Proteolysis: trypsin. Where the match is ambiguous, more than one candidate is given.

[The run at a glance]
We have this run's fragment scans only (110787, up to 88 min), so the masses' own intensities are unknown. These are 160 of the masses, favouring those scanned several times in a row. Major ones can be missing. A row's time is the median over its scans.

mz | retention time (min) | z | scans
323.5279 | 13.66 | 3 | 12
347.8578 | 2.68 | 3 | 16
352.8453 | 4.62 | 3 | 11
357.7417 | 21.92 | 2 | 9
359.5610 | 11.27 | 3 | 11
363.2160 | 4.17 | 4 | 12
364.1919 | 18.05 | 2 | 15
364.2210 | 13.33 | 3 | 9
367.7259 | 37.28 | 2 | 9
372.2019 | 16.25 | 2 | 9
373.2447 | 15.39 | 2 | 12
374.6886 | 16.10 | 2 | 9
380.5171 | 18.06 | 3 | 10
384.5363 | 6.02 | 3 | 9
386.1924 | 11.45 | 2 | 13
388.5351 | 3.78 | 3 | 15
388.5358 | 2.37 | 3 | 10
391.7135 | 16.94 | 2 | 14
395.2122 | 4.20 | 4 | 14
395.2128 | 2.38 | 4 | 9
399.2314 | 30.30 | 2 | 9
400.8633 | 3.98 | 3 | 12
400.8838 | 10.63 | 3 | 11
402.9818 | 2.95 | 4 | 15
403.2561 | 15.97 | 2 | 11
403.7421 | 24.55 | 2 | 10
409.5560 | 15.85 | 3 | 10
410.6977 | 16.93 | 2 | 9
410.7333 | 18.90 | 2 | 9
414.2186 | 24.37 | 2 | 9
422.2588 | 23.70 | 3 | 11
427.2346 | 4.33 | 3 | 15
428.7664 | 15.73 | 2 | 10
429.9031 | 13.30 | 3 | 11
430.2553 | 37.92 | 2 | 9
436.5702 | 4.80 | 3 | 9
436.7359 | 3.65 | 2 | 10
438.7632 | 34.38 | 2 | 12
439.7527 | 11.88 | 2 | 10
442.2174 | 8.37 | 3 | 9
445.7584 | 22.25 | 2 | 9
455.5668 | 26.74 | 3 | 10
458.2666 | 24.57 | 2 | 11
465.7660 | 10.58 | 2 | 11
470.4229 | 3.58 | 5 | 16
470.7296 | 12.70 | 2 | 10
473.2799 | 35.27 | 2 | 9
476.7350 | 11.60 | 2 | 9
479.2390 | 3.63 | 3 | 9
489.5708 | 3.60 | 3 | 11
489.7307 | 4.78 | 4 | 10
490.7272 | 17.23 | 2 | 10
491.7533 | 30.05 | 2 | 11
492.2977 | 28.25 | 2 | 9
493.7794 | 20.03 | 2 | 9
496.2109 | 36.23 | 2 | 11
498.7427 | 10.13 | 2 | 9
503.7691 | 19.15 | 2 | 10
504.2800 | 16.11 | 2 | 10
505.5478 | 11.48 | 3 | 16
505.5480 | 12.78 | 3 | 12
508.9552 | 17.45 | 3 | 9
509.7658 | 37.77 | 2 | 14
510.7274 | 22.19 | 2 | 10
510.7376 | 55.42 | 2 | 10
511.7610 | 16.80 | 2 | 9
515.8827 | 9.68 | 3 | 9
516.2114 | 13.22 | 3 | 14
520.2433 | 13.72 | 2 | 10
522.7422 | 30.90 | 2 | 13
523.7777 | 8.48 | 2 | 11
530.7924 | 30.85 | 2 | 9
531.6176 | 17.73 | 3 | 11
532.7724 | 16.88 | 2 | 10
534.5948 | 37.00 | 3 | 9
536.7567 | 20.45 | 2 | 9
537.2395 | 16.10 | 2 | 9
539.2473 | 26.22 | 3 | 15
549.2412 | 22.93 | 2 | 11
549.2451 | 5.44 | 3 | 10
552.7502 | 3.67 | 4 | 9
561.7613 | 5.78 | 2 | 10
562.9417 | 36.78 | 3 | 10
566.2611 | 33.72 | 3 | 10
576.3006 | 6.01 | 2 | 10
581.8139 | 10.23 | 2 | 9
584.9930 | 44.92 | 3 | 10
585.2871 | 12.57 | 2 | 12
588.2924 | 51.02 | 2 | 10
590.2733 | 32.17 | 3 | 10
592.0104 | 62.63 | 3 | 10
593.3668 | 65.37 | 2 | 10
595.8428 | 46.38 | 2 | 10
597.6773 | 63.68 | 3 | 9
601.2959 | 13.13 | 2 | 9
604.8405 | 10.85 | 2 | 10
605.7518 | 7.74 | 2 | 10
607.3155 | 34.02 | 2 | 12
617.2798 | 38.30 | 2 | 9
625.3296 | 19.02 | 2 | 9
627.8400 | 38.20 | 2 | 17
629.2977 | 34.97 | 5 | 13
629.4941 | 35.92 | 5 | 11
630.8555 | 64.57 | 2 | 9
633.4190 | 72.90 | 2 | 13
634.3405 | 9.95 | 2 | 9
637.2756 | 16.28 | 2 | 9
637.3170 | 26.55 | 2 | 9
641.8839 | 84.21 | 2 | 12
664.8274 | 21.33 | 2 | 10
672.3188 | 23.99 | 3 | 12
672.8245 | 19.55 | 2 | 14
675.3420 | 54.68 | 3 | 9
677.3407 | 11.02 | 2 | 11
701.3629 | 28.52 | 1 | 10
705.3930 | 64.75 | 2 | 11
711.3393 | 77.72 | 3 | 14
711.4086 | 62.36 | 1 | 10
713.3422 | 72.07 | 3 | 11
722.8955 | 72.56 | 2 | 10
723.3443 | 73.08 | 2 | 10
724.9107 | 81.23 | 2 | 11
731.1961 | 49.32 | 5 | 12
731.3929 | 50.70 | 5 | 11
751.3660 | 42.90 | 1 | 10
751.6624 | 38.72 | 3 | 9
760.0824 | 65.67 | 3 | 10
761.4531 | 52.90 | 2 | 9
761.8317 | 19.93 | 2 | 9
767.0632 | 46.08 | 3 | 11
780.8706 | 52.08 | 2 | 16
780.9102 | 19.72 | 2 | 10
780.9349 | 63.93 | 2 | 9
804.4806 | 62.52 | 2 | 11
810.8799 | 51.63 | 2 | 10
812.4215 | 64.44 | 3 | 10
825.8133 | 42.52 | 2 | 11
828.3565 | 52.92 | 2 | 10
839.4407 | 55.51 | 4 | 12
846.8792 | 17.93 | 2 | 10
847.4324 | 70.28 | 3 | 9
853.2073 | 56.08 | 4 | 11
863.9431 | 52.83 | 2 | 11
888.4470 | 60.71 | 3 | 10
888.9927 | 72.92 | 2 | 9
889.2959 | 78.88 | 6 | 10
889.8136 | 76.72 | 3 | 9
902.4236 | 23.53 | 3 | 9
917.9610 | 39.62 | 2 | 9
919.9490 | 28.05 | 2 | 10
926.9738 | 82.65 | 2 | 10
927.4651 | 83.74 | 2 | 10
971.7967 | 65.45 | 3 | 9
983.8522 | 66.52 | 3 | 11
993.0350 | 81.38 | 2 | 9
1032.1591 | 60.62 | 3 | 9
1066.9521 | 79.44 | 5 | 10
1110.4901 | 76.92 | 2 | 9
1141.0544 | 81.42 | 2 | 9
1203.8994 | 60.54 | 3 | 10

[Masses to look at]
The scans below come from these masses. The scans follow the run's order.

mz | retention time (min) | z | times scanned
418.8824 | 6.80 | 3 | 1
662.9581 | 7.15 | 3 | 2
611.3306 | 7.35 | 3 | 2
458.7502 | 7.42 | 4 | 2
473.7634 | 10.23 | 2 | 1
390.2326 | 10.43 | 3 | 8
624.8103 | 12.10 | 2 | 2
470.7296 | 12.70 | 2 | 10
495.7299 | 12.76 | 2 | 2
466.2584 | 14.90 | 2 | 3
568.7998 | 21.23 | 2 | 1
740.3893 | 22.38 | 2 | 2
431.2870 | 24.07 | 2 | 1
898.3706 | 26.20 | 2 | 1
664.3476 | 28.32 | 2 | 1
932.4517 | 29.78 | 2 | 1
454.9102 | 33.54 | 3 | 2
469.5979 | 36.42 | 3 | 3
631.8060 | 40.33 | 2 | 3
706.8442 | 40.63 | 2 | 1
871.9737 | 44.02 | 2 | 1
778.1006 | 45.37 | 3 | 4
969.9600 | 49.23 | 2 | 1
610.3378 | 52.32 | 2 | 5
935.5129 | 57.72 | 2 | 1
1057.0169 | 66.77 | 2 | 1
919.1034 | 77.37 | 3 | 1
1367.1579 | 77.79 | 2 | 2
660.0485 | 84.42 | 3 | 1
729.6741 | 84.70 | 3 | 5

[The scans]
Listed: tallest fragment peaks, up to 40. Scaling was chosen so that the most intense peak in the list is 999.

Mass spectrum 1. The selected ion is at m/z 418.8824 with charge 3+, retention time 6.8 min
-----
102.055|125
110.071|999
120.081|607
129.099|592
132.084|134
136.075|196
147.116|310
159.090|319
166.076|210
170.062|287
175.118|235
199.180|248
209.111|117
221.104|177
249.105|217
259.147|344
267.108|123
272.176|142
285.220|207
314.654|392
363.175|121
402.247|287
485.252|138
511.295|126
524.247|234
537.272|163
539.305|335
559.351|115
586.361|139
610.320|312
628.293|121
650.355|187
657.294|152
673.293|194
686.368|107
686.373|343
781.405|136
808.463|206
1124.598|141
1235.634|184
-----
Ions assigned: 175.118 y1, 402.247 y3, 539.305 y4, 686.373 y5, 1124.598 y9, 267.108 b2, 102.055 a1, 110.071 H immonium, 120.081 F immonium
Call: EHSTIFHNIR via the M+1 peak
Probability: 90%

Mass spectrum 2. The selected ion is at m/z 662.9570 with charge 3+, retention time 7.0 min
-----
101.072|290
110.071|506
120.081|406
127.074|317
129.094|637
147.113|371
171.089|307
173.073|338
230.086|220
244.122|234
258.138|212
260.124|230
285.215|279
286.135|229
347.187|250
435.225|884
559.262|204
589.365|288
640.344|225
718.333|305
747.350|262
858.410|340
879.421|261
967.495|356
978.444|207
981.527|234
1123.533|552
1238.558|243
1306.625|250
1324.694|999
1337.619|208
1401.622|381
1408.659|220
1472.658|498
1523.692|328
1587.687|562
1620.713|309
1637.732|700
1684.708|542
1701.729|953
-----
Ions assigned: 147.113 y1, 640.344 y6, 858.410 y8, 1123.533 y10, 1238.558 y11, 1401.622 y12, 1472.658 y13, 1587.687 y14, 1701.729 y15, 1337.619 y12-CH4SO, 1408.659 y13-CH4SO, 1523.692 y14-CH4SO, 1637.732 y15-CH4SO, 1684.708 y15-NH3, 101.072 Q immonium, 110.071 H immonium
Call: DGLNDAYDHQAM[+15.9949]GVHAEK
Probability: 99%

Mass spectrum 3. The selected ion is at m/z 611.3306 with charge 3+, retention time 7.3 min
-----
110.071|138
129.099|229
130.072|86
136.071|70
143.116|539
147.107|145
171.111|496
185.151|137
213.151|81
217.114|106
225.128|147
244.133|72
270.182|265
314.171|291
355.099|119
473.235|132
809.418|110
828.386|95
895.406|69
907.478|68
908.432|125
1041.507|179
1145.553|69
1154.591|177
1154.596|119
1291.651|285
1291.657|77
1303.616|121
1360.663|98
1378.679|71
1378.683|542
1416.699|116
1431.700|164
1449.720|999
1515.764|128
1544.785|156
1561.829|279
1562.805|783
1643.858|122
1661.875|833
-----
Ions assigned: 473.235 y4, 828.386 y8, 1041.507 y10, 1154.591 y11, 1291.651 y12, 1378.683 y13, 1449.720 y14, 1562.805 y15, 1661.875 y16, 171.111 b2, 270.182 b3, 244.133 y2-H2O, 1360.663 y13-H2O, 1431.700 y14-H2O, 1544.785 y15-H2O, 1643.858 y16-H2O, 143.116 a2, 110.071 H immonium
Call: AVVLASHLGRPNGSPNDK
Probability: 99%

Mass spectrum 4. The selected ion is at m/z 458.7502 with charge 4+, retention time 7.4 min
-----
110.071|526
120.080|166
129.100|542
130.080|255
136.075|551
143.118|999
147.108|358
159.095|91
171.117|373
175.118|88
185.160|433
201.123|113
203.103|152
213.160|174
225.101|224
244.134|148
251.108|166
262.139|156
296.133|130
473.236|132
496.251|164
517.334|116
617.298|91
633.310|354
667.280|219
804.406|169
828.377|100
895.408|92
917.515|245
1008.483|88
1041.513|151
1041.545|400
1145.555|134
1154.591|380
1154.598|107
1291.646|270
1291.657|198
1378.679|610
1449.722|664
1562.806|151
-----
The same neutral mass as scan 3, in a different charge state and at about the same time. Recurring here: that scan's y4, y8, y10, y11, y12, y13, y14 and y15.
Ions assigned: 262.139 y2, 473.236 y4, 617.298 y6, 828.377 y8, 1041.513 y10, 1154.591 y11, 1291.646 y12, 1378.679 y13, 1449.722 y14, 1562.806 y15, 143.118 a2, 213.160 int VL, 296.133 int ASH, 110.071 H immonium
Call: AVVLASHLGRPNGSPNDK
Probability: 99%

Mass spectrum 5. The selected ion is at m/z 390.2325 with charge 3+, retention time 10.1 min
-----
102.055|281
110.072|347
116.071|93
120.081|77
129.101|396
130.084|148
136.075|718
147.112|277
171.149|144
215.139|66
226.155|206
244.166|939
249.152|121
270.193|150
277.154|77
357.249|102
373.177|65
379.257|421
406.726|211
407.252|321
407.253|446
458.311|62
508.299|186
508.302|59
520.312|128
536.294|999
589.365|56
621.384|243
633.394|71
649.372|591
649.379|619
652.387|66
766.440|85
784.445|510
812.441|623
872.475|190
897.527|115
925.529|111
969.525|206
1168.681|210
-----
Ions assigned: 147.112 y1, 244.166 y2, 357.249 y3, 520.312 y4, 633.394 y5, 270.193 b2, 407.252 b3, 536.294 b4, 649.379 b5, 812.441 b6, 406.726 b6^2+, 925.529 b7, 129.101 y1-H2O, 130.084 y1-NH3, 226.155 y2-H2O, 379.257 a3, 508.299 a4, 621.384 a5, 784.445 a6, 897.527 a7, 1168.681 precursor, 277.154 int LY, 102.055 E immonium, 110.072 H immonium, 136.075 Y immonium
Call: RIHELYLPK
Probability: 99%

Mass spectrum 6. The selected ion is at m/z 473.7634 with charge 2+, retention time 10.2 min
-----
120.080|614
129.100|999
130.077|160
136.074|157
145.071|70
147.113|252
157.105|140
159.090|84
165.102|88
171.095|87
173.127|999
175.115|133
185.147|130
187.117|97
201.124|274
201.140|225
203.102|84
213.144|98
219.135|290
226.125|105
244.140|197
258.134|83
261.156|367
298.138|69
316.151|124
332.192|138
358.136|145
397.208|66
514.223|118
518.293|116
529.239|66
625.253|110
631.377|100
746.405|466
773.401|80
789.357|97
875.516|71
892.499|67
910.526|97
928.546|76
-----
Ions assigned: 147.113 y1, 261.156 y2, 332.192 y3, 518.293 y5, 631.377 y6, 746.405 y7, 201.124 b2, 316.151 b3, 298.138 b3-H2O, 173.127 a2
Call: TVDLSVANK
Probability: 99%

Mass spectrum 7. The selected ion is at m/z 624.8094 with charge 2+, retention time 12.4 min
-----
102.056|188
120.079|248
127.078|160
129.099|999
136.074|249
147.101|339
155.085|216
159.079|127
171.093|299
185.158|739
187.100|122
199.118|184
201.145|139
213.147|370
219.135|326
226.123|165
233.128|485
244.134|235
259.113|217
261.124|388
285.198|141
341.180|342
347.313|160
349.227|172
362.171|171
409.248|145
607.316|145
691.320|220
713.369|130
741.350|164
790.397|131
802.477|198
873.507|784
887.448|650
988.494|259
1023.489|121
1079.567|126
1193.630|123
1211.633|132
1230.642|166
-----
Ions assigned: 691.320 y6, 790.397 y7, 887.448 y8, 988.494 y9, 261.124 b2, 362.171 b3, 233.128 a2, 136.074 Y immonium
Call: PYTPVSDINDK
Probability: 85%

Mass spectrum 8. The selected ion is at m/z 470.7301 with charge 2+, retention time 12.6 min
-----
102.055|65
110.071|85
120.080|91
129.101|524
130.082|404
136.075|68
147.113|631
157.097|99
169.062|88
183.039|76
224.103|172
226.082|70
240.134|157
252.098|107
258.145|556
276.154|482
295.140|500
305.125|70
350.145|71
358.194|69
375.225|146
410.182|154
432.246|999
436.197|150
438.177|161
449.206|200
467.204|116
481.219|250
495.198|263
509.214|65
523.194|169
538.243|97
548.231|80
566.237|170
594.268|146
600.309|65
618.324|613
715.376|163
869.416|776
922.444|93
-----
Ions assigned: 147.113 y1, 276.154 y2, 375.225 y3, 432.246 y4, 618.324 y5, 715.376 y6, 358.194 y6^2+, 869.416 y8, 169.062 b2, 226.082 b3, 509.214 b5, 566.237 b6, 258.145 y2-H2O, 600.309 y5-H2O, 305.125 b4-H2O, 548.231 b6-H2O, 481.219 a5, 538.243 a6, 157.097 int GV, 252.098 int D[-18.0106]GP, 438.177 int D[-18.0106]GPW, 102.055 E immonium
Call: AD[-18.0106]GPWGVEK
Probability: 90%

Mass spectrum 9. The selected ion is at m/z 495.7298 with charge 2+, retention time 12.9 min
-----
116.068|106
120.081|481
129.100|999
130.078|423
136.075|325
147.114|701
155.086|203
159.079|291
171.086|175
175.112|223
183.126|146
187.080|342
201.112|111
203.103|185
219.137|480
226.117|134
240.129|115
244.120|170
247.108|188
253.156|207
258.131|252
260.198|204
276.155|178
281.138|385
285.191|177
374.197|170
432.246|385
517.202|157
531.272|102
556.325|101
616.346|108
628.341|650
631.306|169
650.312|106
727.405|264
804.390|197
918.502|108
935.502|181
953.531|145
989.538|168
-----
Against scan 8, the neutral mass is about 50.00 Da heavier. Recurring here: scan 8's y1, y2 and y4.
Ions assigned: 147.114 y1, 276.155 y2, 432.246 y4, 650.312 y5, 804.390 y7, 159.079 a2
Call: ADGPW[+31.9898]GVEK
Probability: 90%

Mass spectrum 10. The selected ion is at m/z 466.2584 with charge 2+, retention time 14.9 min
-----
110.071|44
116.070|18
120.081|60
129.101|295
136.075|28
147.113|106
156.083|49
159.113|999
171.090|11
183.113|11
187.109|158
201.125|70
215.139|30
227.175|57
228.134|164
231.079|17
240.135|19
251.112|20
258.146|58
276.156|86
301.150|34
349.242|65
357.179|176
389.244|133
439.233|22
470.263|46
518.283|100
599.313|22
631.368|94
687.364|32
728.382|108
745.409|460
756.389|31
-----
Ions assigned: 147.113 y1, 276.156 y2, 389.244 y3, 518.283 y4, 631.368 y5, 745.409 y6, 187.109 b2, 301.150 b3, 129.101 y1-H2O, 258.146 y2-H2O, 728.382 y6-NH3, 159.113 a2, 228.134 int NL, 357.179 int NLE, 470.263 int NLEI
Call: SVNLEIEK
Probability: 99%

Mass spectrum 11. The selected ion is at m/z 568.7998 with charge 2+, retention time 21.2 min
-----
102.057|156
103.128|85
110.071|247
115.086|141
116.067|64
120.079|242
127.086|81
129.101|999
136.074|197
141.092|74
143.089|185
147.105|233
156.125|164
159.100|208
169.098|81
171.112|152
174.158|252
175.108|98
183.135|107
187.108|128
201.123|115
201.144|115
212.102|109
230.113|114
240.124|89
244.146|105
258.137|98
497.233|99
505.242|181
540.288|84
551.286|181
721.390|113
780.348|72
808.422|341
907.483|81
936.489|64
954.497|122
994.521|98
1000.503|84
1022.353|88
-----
Ions assigned: 551.286 y4, 721.390 y6, 808.422 y7, 907.483 y8, 994.521 y9, 230.113 b3, 212.102 b3-H2O, 115.086 a2, 120.079 F immonium
Call: AASVSAVFEQK
Probability: 99%

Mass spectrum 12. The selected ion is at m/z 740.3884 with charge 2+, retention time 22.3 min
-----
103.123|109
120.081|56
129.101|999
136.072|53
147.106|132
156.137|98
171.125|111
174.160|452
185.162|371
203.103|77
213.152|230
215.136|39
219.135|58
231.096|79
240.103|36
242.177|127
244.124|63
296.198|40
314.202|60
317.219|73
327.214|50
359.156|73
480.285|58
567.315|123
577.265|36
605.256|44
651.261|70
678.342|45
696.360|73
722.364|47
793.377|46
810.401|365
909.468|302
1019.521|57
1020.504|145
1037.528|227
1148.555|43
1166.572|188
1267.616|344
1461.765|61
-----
Ions assigned: 317.219 y3, 480.285 y4, 567.315 y5, 696.360 y6, 810.401 y7, 909.468 y8, 1037.528 y9, 1166.572 y10, 1267.616 y11, 129.101 y1-H2O, 678.342 y6-H2O, 793.377 y7-NH3, 1019.521 y9-H2O, 1020.504 y9-NH3, 1148.555 y10-H2O, 296.198 b3-H2O, 203.103 int TE-CO, 231.096 int TE, 359.156 int TEQ
Call: VLTEQVNESYGLK
Probability: 99%

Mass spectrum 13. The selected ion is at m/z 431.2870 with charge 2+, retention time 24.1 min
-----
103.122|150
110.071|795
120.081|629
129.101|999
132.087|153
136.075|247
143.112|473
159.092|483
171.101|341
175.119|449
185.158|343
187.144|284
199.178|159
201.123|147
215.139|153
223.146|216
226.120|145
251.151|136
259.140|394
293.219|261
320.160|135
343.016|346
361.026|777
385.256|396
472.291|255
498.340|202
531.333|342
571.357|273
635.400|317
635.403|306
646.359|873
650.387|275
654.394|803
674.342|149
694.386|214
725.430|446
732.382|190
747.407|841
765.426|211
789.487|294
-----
Ions assigned: 175.119 y1, 385.256 y3, 498.340 y4, 251.151 b2, 110.071 H immonium
Call: LHLLPIR
Probability: 30%
Lower-ranked matches: IIHPILR, probability 15%; LIHIPIR, probability 5%; ILHLPLR, probability 5%

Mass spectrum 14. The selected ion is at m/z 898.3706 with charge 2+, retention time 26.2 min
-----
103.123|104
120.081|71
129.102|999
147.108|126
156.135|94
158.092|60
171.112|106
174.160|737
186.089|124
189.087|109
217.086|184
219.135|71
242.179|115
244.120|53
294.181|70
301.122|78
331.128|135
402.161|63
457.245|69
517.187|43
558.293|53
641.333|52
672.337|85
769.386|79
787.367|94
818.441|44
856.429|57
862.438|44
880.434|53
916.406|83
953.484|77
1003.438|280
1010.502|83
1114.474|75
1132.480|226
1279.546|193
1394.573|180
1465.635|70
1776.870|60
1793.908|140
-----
Ions assigned: 294.181 y2, 457.245 y3, 558.293 y4, 672.337 y5, 787.367 y6, 916.406 y7, 1003.438 y8, 1132.480 y9, 1279.546 y10, 1394.573 y11, 217.086 b2, 331.128 b3, 402.161 b4, 517.187 b5, 129.102 y1-H2O, 1114.474 y9-H2O, 189.087 a2, 120.081 F immonium
Call: SENADFESEDNTYFK
Probability: 99%

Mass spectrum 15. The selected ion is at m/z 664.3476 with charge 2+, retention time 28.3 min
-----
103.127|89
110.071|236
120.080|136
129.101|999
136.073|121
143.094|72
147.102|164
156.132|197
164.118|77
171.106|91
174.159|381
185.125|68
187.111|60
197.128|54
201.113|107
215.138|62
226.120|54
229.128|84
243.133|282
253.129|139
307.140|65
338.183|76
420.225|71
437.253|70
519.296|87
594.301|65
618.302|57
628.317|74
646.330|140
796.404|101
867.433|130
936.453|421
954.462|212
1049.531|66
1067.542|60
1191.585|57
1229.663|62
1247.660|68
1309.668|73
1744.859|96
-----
Ions assigned: 646.330 y7, 338.183 b3, 437.253 b4, 796.404 b9, 867.433 b10, 954.462 b11, 1067.542 b12, 243.133 y2-H2O, 936.453 b11-H2O, 1049.531 b12-H2O, 110.071 H immonium
Call: ISHVSTGGGASLEL
Probability: 95%
Lower-ranked matches: LSHVSTGGGASLEL, probability 5%

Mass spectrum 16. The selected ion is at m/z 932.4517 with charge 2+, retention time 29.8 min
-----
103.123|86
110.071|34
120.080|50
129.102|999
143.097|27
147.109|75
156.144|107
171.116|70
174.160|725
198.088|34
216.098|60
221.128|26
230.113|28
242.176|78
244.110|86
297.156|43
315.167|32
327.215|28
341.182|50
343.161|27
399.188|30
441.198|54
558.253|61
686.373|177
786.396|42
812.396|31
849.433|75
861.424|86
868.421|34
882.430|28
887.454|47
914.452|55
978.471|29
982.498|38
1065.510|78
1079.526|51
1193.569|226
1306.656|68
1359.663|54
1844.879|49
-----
Ions assigned: 686.373 y6, 849.433 y7, 978.471 y8, 1065.510 y9, 1193.569 y11, 1306.656 y12, 216.098 b2, 315.167 b3, 558.253 b5, 129.102 y1-H2O, 198.088 b2-H2O, 297.156 b3-H2O, 868.421 b9-H2O, 343.161 int VNE, 441.198 int PEVD
Call: NTVNEIGASEYPEVDVK
Probability: 99%

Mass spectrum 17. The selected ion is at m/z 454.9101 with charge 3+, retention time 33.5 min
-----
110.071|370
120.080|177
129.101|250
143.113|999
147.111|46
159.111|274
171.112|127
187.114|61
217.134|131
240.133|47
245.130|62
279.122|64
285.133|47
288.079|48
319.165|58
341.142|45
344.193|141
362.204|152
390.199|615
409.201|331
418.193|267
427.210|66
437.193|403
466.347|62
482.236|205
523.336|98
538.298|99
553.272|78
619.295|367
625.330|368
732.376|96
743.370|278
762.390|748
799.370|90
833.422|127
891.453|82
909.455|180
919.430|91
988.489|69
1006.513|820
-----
Ions assigned: 538.298 y4, 625.330 y5, 762.390 y6, 909.455 y7, 1006.513 y8, 171.112 b2, 891.453 y7-H2O, 240.133 b3-H2O, 110.071 H immonium, 120.080 F immonium
Call: GISVPFHSSYLR
Probability: 99%

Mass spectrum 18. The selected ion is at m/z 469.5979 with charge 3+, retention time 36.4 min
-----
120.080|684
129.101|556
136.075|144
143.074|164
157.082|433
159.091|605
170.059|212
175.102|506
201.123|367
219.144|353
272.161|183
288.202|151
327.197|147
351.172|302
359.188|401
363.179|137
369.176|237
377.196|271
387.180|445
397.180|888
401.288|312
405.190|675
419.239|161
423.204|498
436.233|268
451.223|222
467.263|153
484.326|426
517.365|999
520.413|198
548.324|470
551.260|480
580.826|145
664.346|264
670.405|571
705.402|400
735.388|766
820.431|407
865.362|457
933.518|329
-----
Ions assigned: 419.239 y3, 705.402 y6, 820.431 y7, 933.518 y8, 467.263 y8^2+, 580.826 y11^2+, 120.080 F immonium
Call: VFAGVLDGTKPFR
Probability: 90%

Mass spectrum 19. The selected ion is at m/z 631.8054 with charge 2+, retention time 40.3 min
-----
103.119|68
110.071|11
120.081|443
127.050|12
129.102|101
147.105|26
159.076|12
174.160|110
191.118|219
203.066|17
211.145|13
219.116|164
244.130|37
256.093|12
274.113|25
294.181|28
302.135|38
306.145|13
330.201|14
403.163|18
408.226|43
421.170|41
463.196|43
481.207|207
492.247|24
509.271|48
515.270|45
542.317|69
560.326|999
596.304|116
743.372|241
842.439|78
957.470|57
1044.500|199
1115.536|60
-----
Ions assigned: 294.181 y2, 408.226 y3, 509.271 y4, 596.304 y5, 743.372 y6, 842.439 y7, 957.470 y8, 1044.500 y9, 1115.536 y10, 306.145 b3, 421.170 b4, 129.102 y1-H2O, 492.247 y4-NH3, 403.163 b4-H2O, 191.118 a2, 159.076 int AS, 203.066 int SD, 302.135 int SDV, 120.081 F immonium
Call: FASDVFSTNFK
Probability: 99%

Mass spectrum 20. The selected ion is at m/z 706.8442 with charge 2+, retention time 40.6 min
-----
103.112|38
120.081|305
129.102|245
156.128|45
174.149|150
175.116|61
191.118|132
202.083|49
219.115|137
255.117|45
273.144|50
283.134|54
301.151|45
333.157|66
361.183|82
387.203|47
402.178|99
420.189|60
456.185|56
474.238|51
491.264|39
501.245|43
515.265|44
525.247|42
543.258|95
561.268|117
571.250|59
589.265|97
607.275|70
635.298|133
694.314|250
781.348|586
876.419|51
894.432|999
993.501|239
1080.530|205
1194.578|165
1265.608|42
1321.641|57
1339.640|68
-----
Ions assigned: 175.116 y1, 361.183 y3, 694.314 y6, 781.348 y7, 894.432 y8, 993.501 y9, 1080.530 y10, 1194.578 y11, 1265.608 y12, 219.115 b2, 333.157 b3, 420.189 b4, 876.419 y8-H2O, 402.178 b4-H2O, 501.245 b5-H2O, 191.118 a2, 202.083 int NS, 301.151 int NSV, 120.081 F immonium
Call: FANSVLSGFEGER
Probability: 99%

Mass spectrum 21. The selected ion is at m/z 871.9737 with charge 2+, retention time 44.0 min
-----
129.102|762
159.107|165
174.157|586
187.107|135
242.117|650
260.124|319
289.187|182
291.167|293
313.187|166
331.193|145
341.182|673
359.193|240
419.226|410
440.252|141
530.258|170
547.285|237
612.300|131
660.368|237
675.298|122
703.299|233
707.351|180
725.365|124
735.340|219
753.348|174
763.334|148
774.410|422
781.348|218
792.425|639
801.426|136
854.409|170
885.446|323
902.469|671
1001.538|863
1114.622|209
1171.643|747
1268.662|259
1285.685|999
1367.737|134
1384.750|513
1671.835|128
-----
Ions assigned: 291.167 y3, 419.226 y5, 547.285 y6, 660.368 y7, 774.410 y8, 902.469 y9, 1001.538 y10, 1114.622 y11, 1171.643 y12, 1285.685 y13, 1384.750 y14, 260.124 b3, 359.193 b4, 129.102 y1-H2O, 187.107 y2-NH3, 530.258 y6-NH3, 885.446 y9-NH3, 1268.662 y13-NH3, 1367.737 y14-NH3, 341.182 b4-H2O, 440.252 b5-H2O, 612.300 b7-NH3, 313.187 int VVN
Call: TASVVNGLVQNLQGASGK
Probability: 99%

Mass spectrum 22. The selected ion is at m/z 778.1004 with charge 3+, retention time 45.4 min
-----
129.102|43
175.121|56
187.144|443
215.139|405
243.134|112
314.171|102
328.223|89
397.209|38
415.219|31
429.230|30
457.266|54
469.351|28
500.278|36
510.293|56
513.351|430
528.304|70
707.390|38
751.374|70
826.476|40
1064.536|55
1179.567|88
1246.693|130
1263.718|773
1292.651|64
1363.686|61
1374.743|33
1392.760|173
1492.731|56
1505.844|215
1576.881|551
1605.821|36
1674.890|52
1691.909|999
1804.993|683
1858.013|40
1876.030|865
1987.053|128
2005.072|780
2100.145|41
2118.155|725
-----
Ions assigned: 175.121 y1, 513.351 y4, 826.476 y7, 1263.718 y11, 1392.760 y12, 1505.844 y13, 1576.881 y14, 1691.909 y15, 1804.993 y16, 1876.030 y17, 2005.072 y18, 2118.155 y19, 215.139 b2, 328.223 b3, 457.266 b4, 528.304 b5, 1246.693 y11-NH3, 1374.743 y12-H2O, 1674.890 y15-NH3, 1858.013 y17-H2O, 1987.053 y18-H2O, 2100.145 y19-H2O, 510.293 b5-H2O, 187.144 a2, 243.134 int LE, 314.171 int LEA
Call: TLLEAIDAIEPPSRPTDKPLR
Probability: 99%

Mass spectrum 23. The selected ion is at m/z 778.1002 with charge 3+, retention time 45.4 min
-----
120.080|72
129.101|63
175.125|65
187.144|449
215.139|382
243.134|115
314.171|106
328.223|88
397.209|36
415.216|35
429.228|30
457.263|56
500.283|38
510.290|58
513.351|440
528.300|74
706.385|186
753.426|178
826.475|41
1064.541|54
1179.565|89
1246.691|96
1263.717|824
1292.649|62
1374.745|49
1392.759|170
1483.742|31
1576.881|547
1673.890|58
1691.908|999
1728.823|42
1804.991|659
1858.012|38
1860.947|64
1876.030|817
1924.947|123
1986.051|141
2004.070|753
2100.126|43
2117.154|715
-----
The same precursor as scan 22 and at about the same time. Shared peaks include scan 22's y4, y7, y11, y12, y14, y15, y16 and y17.
Ions assigned: 513.351 y4, 826.475 y7, 1263.717 y11, 1392.759 y12, 753.426 y13^2+, 1576.881 y14, 1691.908 y15, 1804.991 y16, 1876.030 y17, 215.139 b2, 328.223 b3, 457.263 b4, 528.300 b5, 1246.691 y11-NH3, 1374.745 y12-H2O, 1673.890 y15-H2O, 1858.012 y17-H2O, 510.290 b5-H2O, 187.144 a2, 243.134 int LE, 314.171 int LEA
Call: TLLEAIDAIEPPSRPTDKPLR
Probability: 99%

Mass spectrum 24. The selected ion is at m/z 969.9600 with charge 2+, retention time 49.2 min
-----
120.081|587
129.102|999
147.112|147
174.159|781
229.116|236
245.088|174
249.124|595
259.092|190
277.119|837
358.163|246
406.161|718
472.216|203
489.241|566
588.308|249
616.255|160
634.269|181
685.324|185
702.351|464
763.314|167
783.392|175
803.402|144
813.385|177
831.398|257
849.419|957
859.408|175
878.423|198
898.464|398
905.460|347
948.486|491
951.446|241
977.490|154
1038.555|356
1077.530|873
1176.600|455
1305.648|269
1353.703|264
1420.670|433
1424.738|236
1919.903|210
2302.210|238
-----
Ions assigned: 147.112 y1, 489.241 y4, 588.308 y5, 702.351 y6, 849.419 y7, 948.486 y8, 1077.530 y9, 1176.600 y10, 1305.648 y11, 1420.670 y12, 277.119 b2, 406.161 b3, 634.269 b5, 763.314 b6, 129.102 y1-H2O, 472.216 y4-NH3, 685.324 y6-NH3, 616.255 b5-H2O, 249.124 a2, 229.116 int LD, 259.092 int EE, 358.163 int ELD, 120.081 F immonium
Call: FEELDEVEVFNVNNNK
Probability: 99%

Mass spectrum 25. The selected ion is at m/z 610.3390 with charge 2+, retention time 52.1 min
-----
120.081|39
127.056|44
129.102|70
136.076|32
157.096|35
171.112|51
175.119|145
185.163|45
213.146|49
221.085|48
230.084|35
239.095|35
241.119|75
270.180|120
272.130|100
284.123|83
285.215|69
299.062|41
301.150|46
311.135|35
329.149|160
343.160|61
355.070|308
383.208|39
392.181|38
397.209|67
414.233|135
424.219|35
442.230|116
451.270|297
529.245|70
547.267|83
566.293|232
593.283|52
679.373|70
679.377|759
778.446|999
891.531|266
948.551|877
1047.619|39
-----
Ions assigned: 175.119 y1, 451.270 y3, 566.293 y4, 679.377 y5, 778.446 y6, 891.531 y7, 948.551 y8, 1047.619 y9, 329.149 b4, 442.230 b5, 311.135 b4-H2O, 424.219 b5-H2O, 301.150 a4, 414.233 a5, 129.102 int VG-CO, 157.096 int VG, 171.112 int GL, 270.180 int VGL, 392.181 int IDY, 136.076 Y immonium
Call: GDVGLVIDYIR
Probability: 99%

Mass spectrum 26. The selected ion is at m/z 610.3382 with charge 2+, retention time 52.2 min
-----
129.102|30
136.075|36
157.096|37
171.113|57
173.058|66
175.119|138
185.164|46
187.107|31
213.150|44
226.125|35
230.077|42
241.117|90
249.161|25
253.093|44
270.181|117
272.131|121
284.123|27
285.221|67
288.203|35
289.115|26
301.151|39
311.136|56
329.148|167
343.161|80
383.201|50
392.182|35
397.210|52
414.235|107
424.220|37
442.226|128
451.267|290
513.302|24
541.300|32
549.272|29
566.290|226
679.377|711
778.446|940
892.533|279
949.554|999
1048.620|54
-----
The same precursor as scan 25 and at about the same time. The peaks in common include that scan's b4, b5, y1, y3, y4, y5 and y6.
Ions assigned: 175.119 y1, 288.203 y2, 451.267 y3, 566.290 y4, 679.377 y5, 778.446 y6, 173.058 b2, 329.148 b4, 442.226 b5, 541.300 b6, 549.272 y4-NH3, 311.136 b4-H2O, 424.220 b5-H2O, 301.151 a4, 414.235 a5, 513.302 a6, 129.102 int VG-CO, 157.096 int VG, 171.113 int GL, 270.181 int VGL, 392.182 int IDY, 136.075 Y immonium
Call: GDVGLVIDYIR
Probability: 98%

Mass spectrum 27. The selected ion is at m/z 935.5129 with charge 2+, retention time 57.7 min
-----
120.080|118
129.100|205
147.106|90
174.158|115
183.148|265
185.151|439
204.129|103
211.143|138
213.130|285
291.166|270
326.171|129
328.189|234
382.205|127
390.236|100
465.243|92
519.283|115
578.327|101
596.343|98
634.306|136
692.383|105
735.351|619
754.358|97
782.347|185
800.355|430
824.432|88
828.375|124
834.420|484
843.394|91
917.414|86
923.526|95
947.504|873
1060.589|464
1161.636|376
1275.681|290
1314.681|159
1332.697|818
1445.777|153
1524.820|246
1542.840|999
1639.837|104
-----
Ions assigned: 291.166 y3, 390.236 y4, 519.283 y5, 634.306 y6, 735.351 y7, 834.420 y8, 947.504 y9, 1060.589 y10, 1161.636 y11, 1275.681 y12, 1332.697 y13, 1445.777 y14, 1542.840 y15, 328.189 b3, 923.526 b9, 1314.681 y13-H2O, 1524.820 y15-H2O, 183.148 int PL-CO, 211.143 int PL, 326.171 int DPL, 596.343 int PLGNTI
Call: LVDPLGNTILVTDEVSGK
Probability: 99%

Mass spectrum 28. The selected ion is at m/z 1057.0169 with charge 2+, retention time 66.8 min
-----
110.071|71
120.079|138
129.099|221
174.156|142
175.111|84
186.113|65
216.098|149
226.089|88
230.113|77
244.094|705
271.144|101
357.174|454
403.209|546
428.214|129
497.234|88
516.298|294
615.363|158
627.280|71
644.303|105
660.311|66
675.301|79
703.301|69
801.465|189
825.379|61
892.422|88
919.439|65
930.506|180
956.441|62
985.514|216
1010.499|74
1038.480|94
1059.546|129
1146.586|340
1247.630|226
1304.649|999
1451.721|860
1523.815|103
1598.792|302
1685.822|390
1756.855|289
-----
Ions assigned: 403.209 y3, 516.298 y4, 615.363 y5, 801.465 y7, 930.506 y8, 1059.546 y9, 1146.586 y10, 1247.630 y11, 1304.649 y12, 1451.721 y13, 1598.792 y14, 1685.822 y15, 1756.855 y16, 244.094 b2, 357.174 b3, 428.214 b4, 497.234 b5-H2O, 644.303 b6-H2O, 216.098 a2, 120.079 F immonium
Call: NEIASFFGTSEESVVLPMR
Probability: 99%

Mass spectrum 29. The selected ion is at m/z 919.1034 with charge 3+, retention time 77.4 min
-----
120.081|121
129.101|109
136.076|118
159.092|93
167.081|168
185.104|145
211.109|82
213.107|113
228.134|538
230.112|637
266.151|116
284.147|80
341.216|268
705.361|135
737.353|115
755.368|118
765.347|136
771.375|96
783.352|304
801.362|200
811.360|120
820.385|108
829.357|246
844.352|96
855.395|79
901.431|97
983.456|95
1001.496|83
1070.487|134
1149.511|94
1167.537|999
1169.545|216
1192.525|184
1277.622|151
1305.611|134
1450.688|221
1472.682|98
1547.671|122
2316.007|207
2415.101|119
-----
Ions assigned: 705.361 y5, 820.385 y6, 983.456 y7, 1070.487 y8, 1167.537 y9, 1450.688 y12, 2316.007 y19, 2415.101 y20, 228.134 b2, 341.216 b3, 1192.525 b10, 1305.611 b11, 129.101 y1-H2O, 1149.511 y9-H2O, 211.109 b2-NH3, 1472.682 b13-NH3, 1277.622 a11, 120.081 F immonium, 136.076 Y immonium, 159.092 W immonium
Call: INIVWEDDANLPSVPSYDYFTFK with a sodium ion in place of a proton (+21.982 Da) (unlocalised)
Probability: 40%

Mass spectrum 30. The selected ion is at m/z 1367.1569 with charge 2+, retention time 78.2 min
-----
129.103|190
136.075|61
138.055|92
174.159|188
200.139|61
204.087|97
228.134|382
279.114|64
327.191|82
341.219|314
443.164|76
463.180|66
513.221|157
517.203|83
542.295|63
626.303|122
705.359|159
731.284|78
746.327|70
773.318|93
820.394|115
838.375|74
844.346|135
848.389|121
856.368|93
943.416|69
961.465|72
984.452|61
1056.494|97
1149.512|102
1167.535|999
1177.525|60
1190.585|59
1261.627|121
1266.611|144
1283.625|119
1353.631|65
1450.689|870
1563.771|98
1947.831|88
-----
Ions assigned: 542.295 y4, 705.359 y5, 820.394 y6, 1167.535 y9, 1266.611 y10, 1353.631 y11, 1450.689 y12, 1563.771 y13, 228.134 b2, 341.219 b3, 1056.494 b9, 1283.625 b11, 129.103 y1-H2O, 1149.512 y9-H2O, 200.139 a2, 463.180 int PSYD, 773.318 int PSYDYF, 136.075 Y immonium
Call: INIVWEDDANLPSVPSYDYFTFK
Probability: 99%

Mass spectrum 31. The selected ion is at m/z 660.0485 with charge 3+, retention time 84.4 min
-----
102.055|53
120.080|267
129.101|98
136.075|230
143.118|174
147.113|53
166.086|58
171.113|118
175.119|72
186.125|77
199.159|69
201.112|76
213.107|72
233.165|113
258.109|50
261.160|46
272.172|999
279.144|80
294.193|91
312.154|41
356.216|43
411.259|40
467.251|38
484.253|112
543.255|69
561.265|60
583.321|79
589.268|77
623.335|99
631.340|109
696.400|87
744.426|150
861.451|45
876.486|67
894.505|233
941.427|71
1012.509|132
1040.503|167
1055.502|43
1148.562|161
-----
Ions assigned: 175.119 y1, 272.172 y2, 484.253 y4, 583.321 y5, 696.400 y6, 894.505 y8, 261.160 b2, 631.340 b5, 744.426 b6, 876.486 y8-H2O, 233.165 a2, 258.109 int QE, 312.154 int VPD, 356.216 int ELL, 411.259 int PTLV, 102.055 E immonium, 120.080 F immonium
Call: LFQELLLLNPTLVPDPR
Probability: 99%

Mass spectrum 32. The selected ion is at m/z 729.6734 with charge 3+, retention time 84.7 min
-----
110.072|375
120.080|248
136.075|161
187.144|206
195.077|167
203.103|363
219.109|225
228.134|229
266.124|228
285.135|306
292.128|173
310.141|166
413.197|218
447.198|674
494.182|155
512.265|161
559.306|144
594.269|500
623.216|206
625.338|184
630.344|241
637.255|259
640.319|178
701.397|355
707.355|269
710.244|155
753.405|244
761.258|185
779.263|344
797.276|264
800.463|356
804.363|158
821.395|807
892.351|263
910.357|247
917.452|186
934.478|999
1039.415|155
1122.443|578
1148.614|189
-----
Ions assigned: 310.141 y2, 447.198 y3, 594.269 y4, 707.355 y5, 821.395 y6, 934.478 y7, 1148.614 y9, 494.182 b4, 623.216 b5, 710.244 b6, 797.276 b7, 910.357 b8, 1039.415 b9, 292.128 y2-H2O, 804.363 y6-NH3, 917.452 y7-NH3, 779.263 b7-H2O, 892.351 b8-H2O, 1122.443 b10-H2O, 228.134 int IN, 266.124 int HQ, 285.135 int FH, 413.197 int FHQ, 512.265 int NIFH, 110.072 H immonium, 120.080 F immonium, 136.075 Y immonium
Call: M[+15.9949]SQMESSIETIINIFHQY
Probability: 50%
Lower-ranked matches: MSQM[+15.9949]ESSIETIINIFHQY, probability 45%

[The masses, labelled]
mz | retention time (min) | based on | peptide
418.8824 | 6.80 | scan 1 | EHSTIFHNIR via the M+1 peak
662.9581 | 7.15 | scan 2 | DGLNDAYDHQAM[+15.9949]GVHAEK
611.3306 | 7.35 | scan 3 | AVVLASHLGRPNGSPNDK
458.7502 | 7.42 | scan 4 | AVVLASHLGRPNGSPNDK
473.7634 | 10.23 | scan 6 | TVDLSVANK
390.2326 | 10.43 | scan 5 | RIHELYLPK
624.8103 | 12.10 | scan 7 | PYTPVSDINDK
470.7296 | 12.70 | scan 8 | AD[-18.0106]GPWGVEK
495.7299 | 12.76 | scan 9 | ADGPW[+31.9898]GVEK
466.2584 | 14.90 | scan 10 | SVNLEIEK
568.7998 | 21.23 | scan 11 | AASVSAVFEQK
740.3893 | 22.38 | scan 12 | VLTEQVNESYGLK
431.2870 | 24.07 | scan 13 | LHLLPIR (only a guess)
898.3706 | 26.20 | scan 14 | SENADFESEDNTYFK
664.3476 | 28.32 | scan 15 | ISHVSTGGGASLEL
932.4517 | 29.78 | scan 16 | NTVNEIGASEYPEVDVK
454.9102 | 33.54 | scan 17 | GISVPFHSSYLR
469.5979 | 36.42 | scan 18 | VFAGVLDGTKPFR
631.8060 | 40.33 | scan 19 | FASDVFSTNFK
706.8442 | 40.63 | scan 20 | FANSVLSGFEGER
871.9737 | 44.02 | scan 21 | TASVVNGLVQNLQGASGK
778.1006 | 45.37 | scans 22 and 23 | TLLEAIDAIEPPSRPTDKPLR
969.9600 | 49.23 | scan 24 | FEELDEVEVFNVNNNK
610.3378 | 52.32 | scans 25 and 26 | GDVGLVIDYIR
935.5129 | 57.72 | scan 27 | LVDPLGNTILVTDEVSGK
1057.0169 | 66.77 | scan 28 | NEIASFFGTSEESVVLPMR
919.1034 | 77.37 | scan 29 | INIVWEDDANLPSVPSYDYFTFK, carrying a sodium ion in place of a proton (+21.982 Da) at an undetermined site (only a guess)
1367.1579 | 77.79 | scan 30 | INIVWEDDANLPSVPSYDYFTFK
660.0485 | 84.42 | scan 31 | LFQELLLLNPTLVPDPR
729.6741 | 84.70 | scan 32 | M[+15.9949]SQMESSIETIINIFHQY (site uncertain)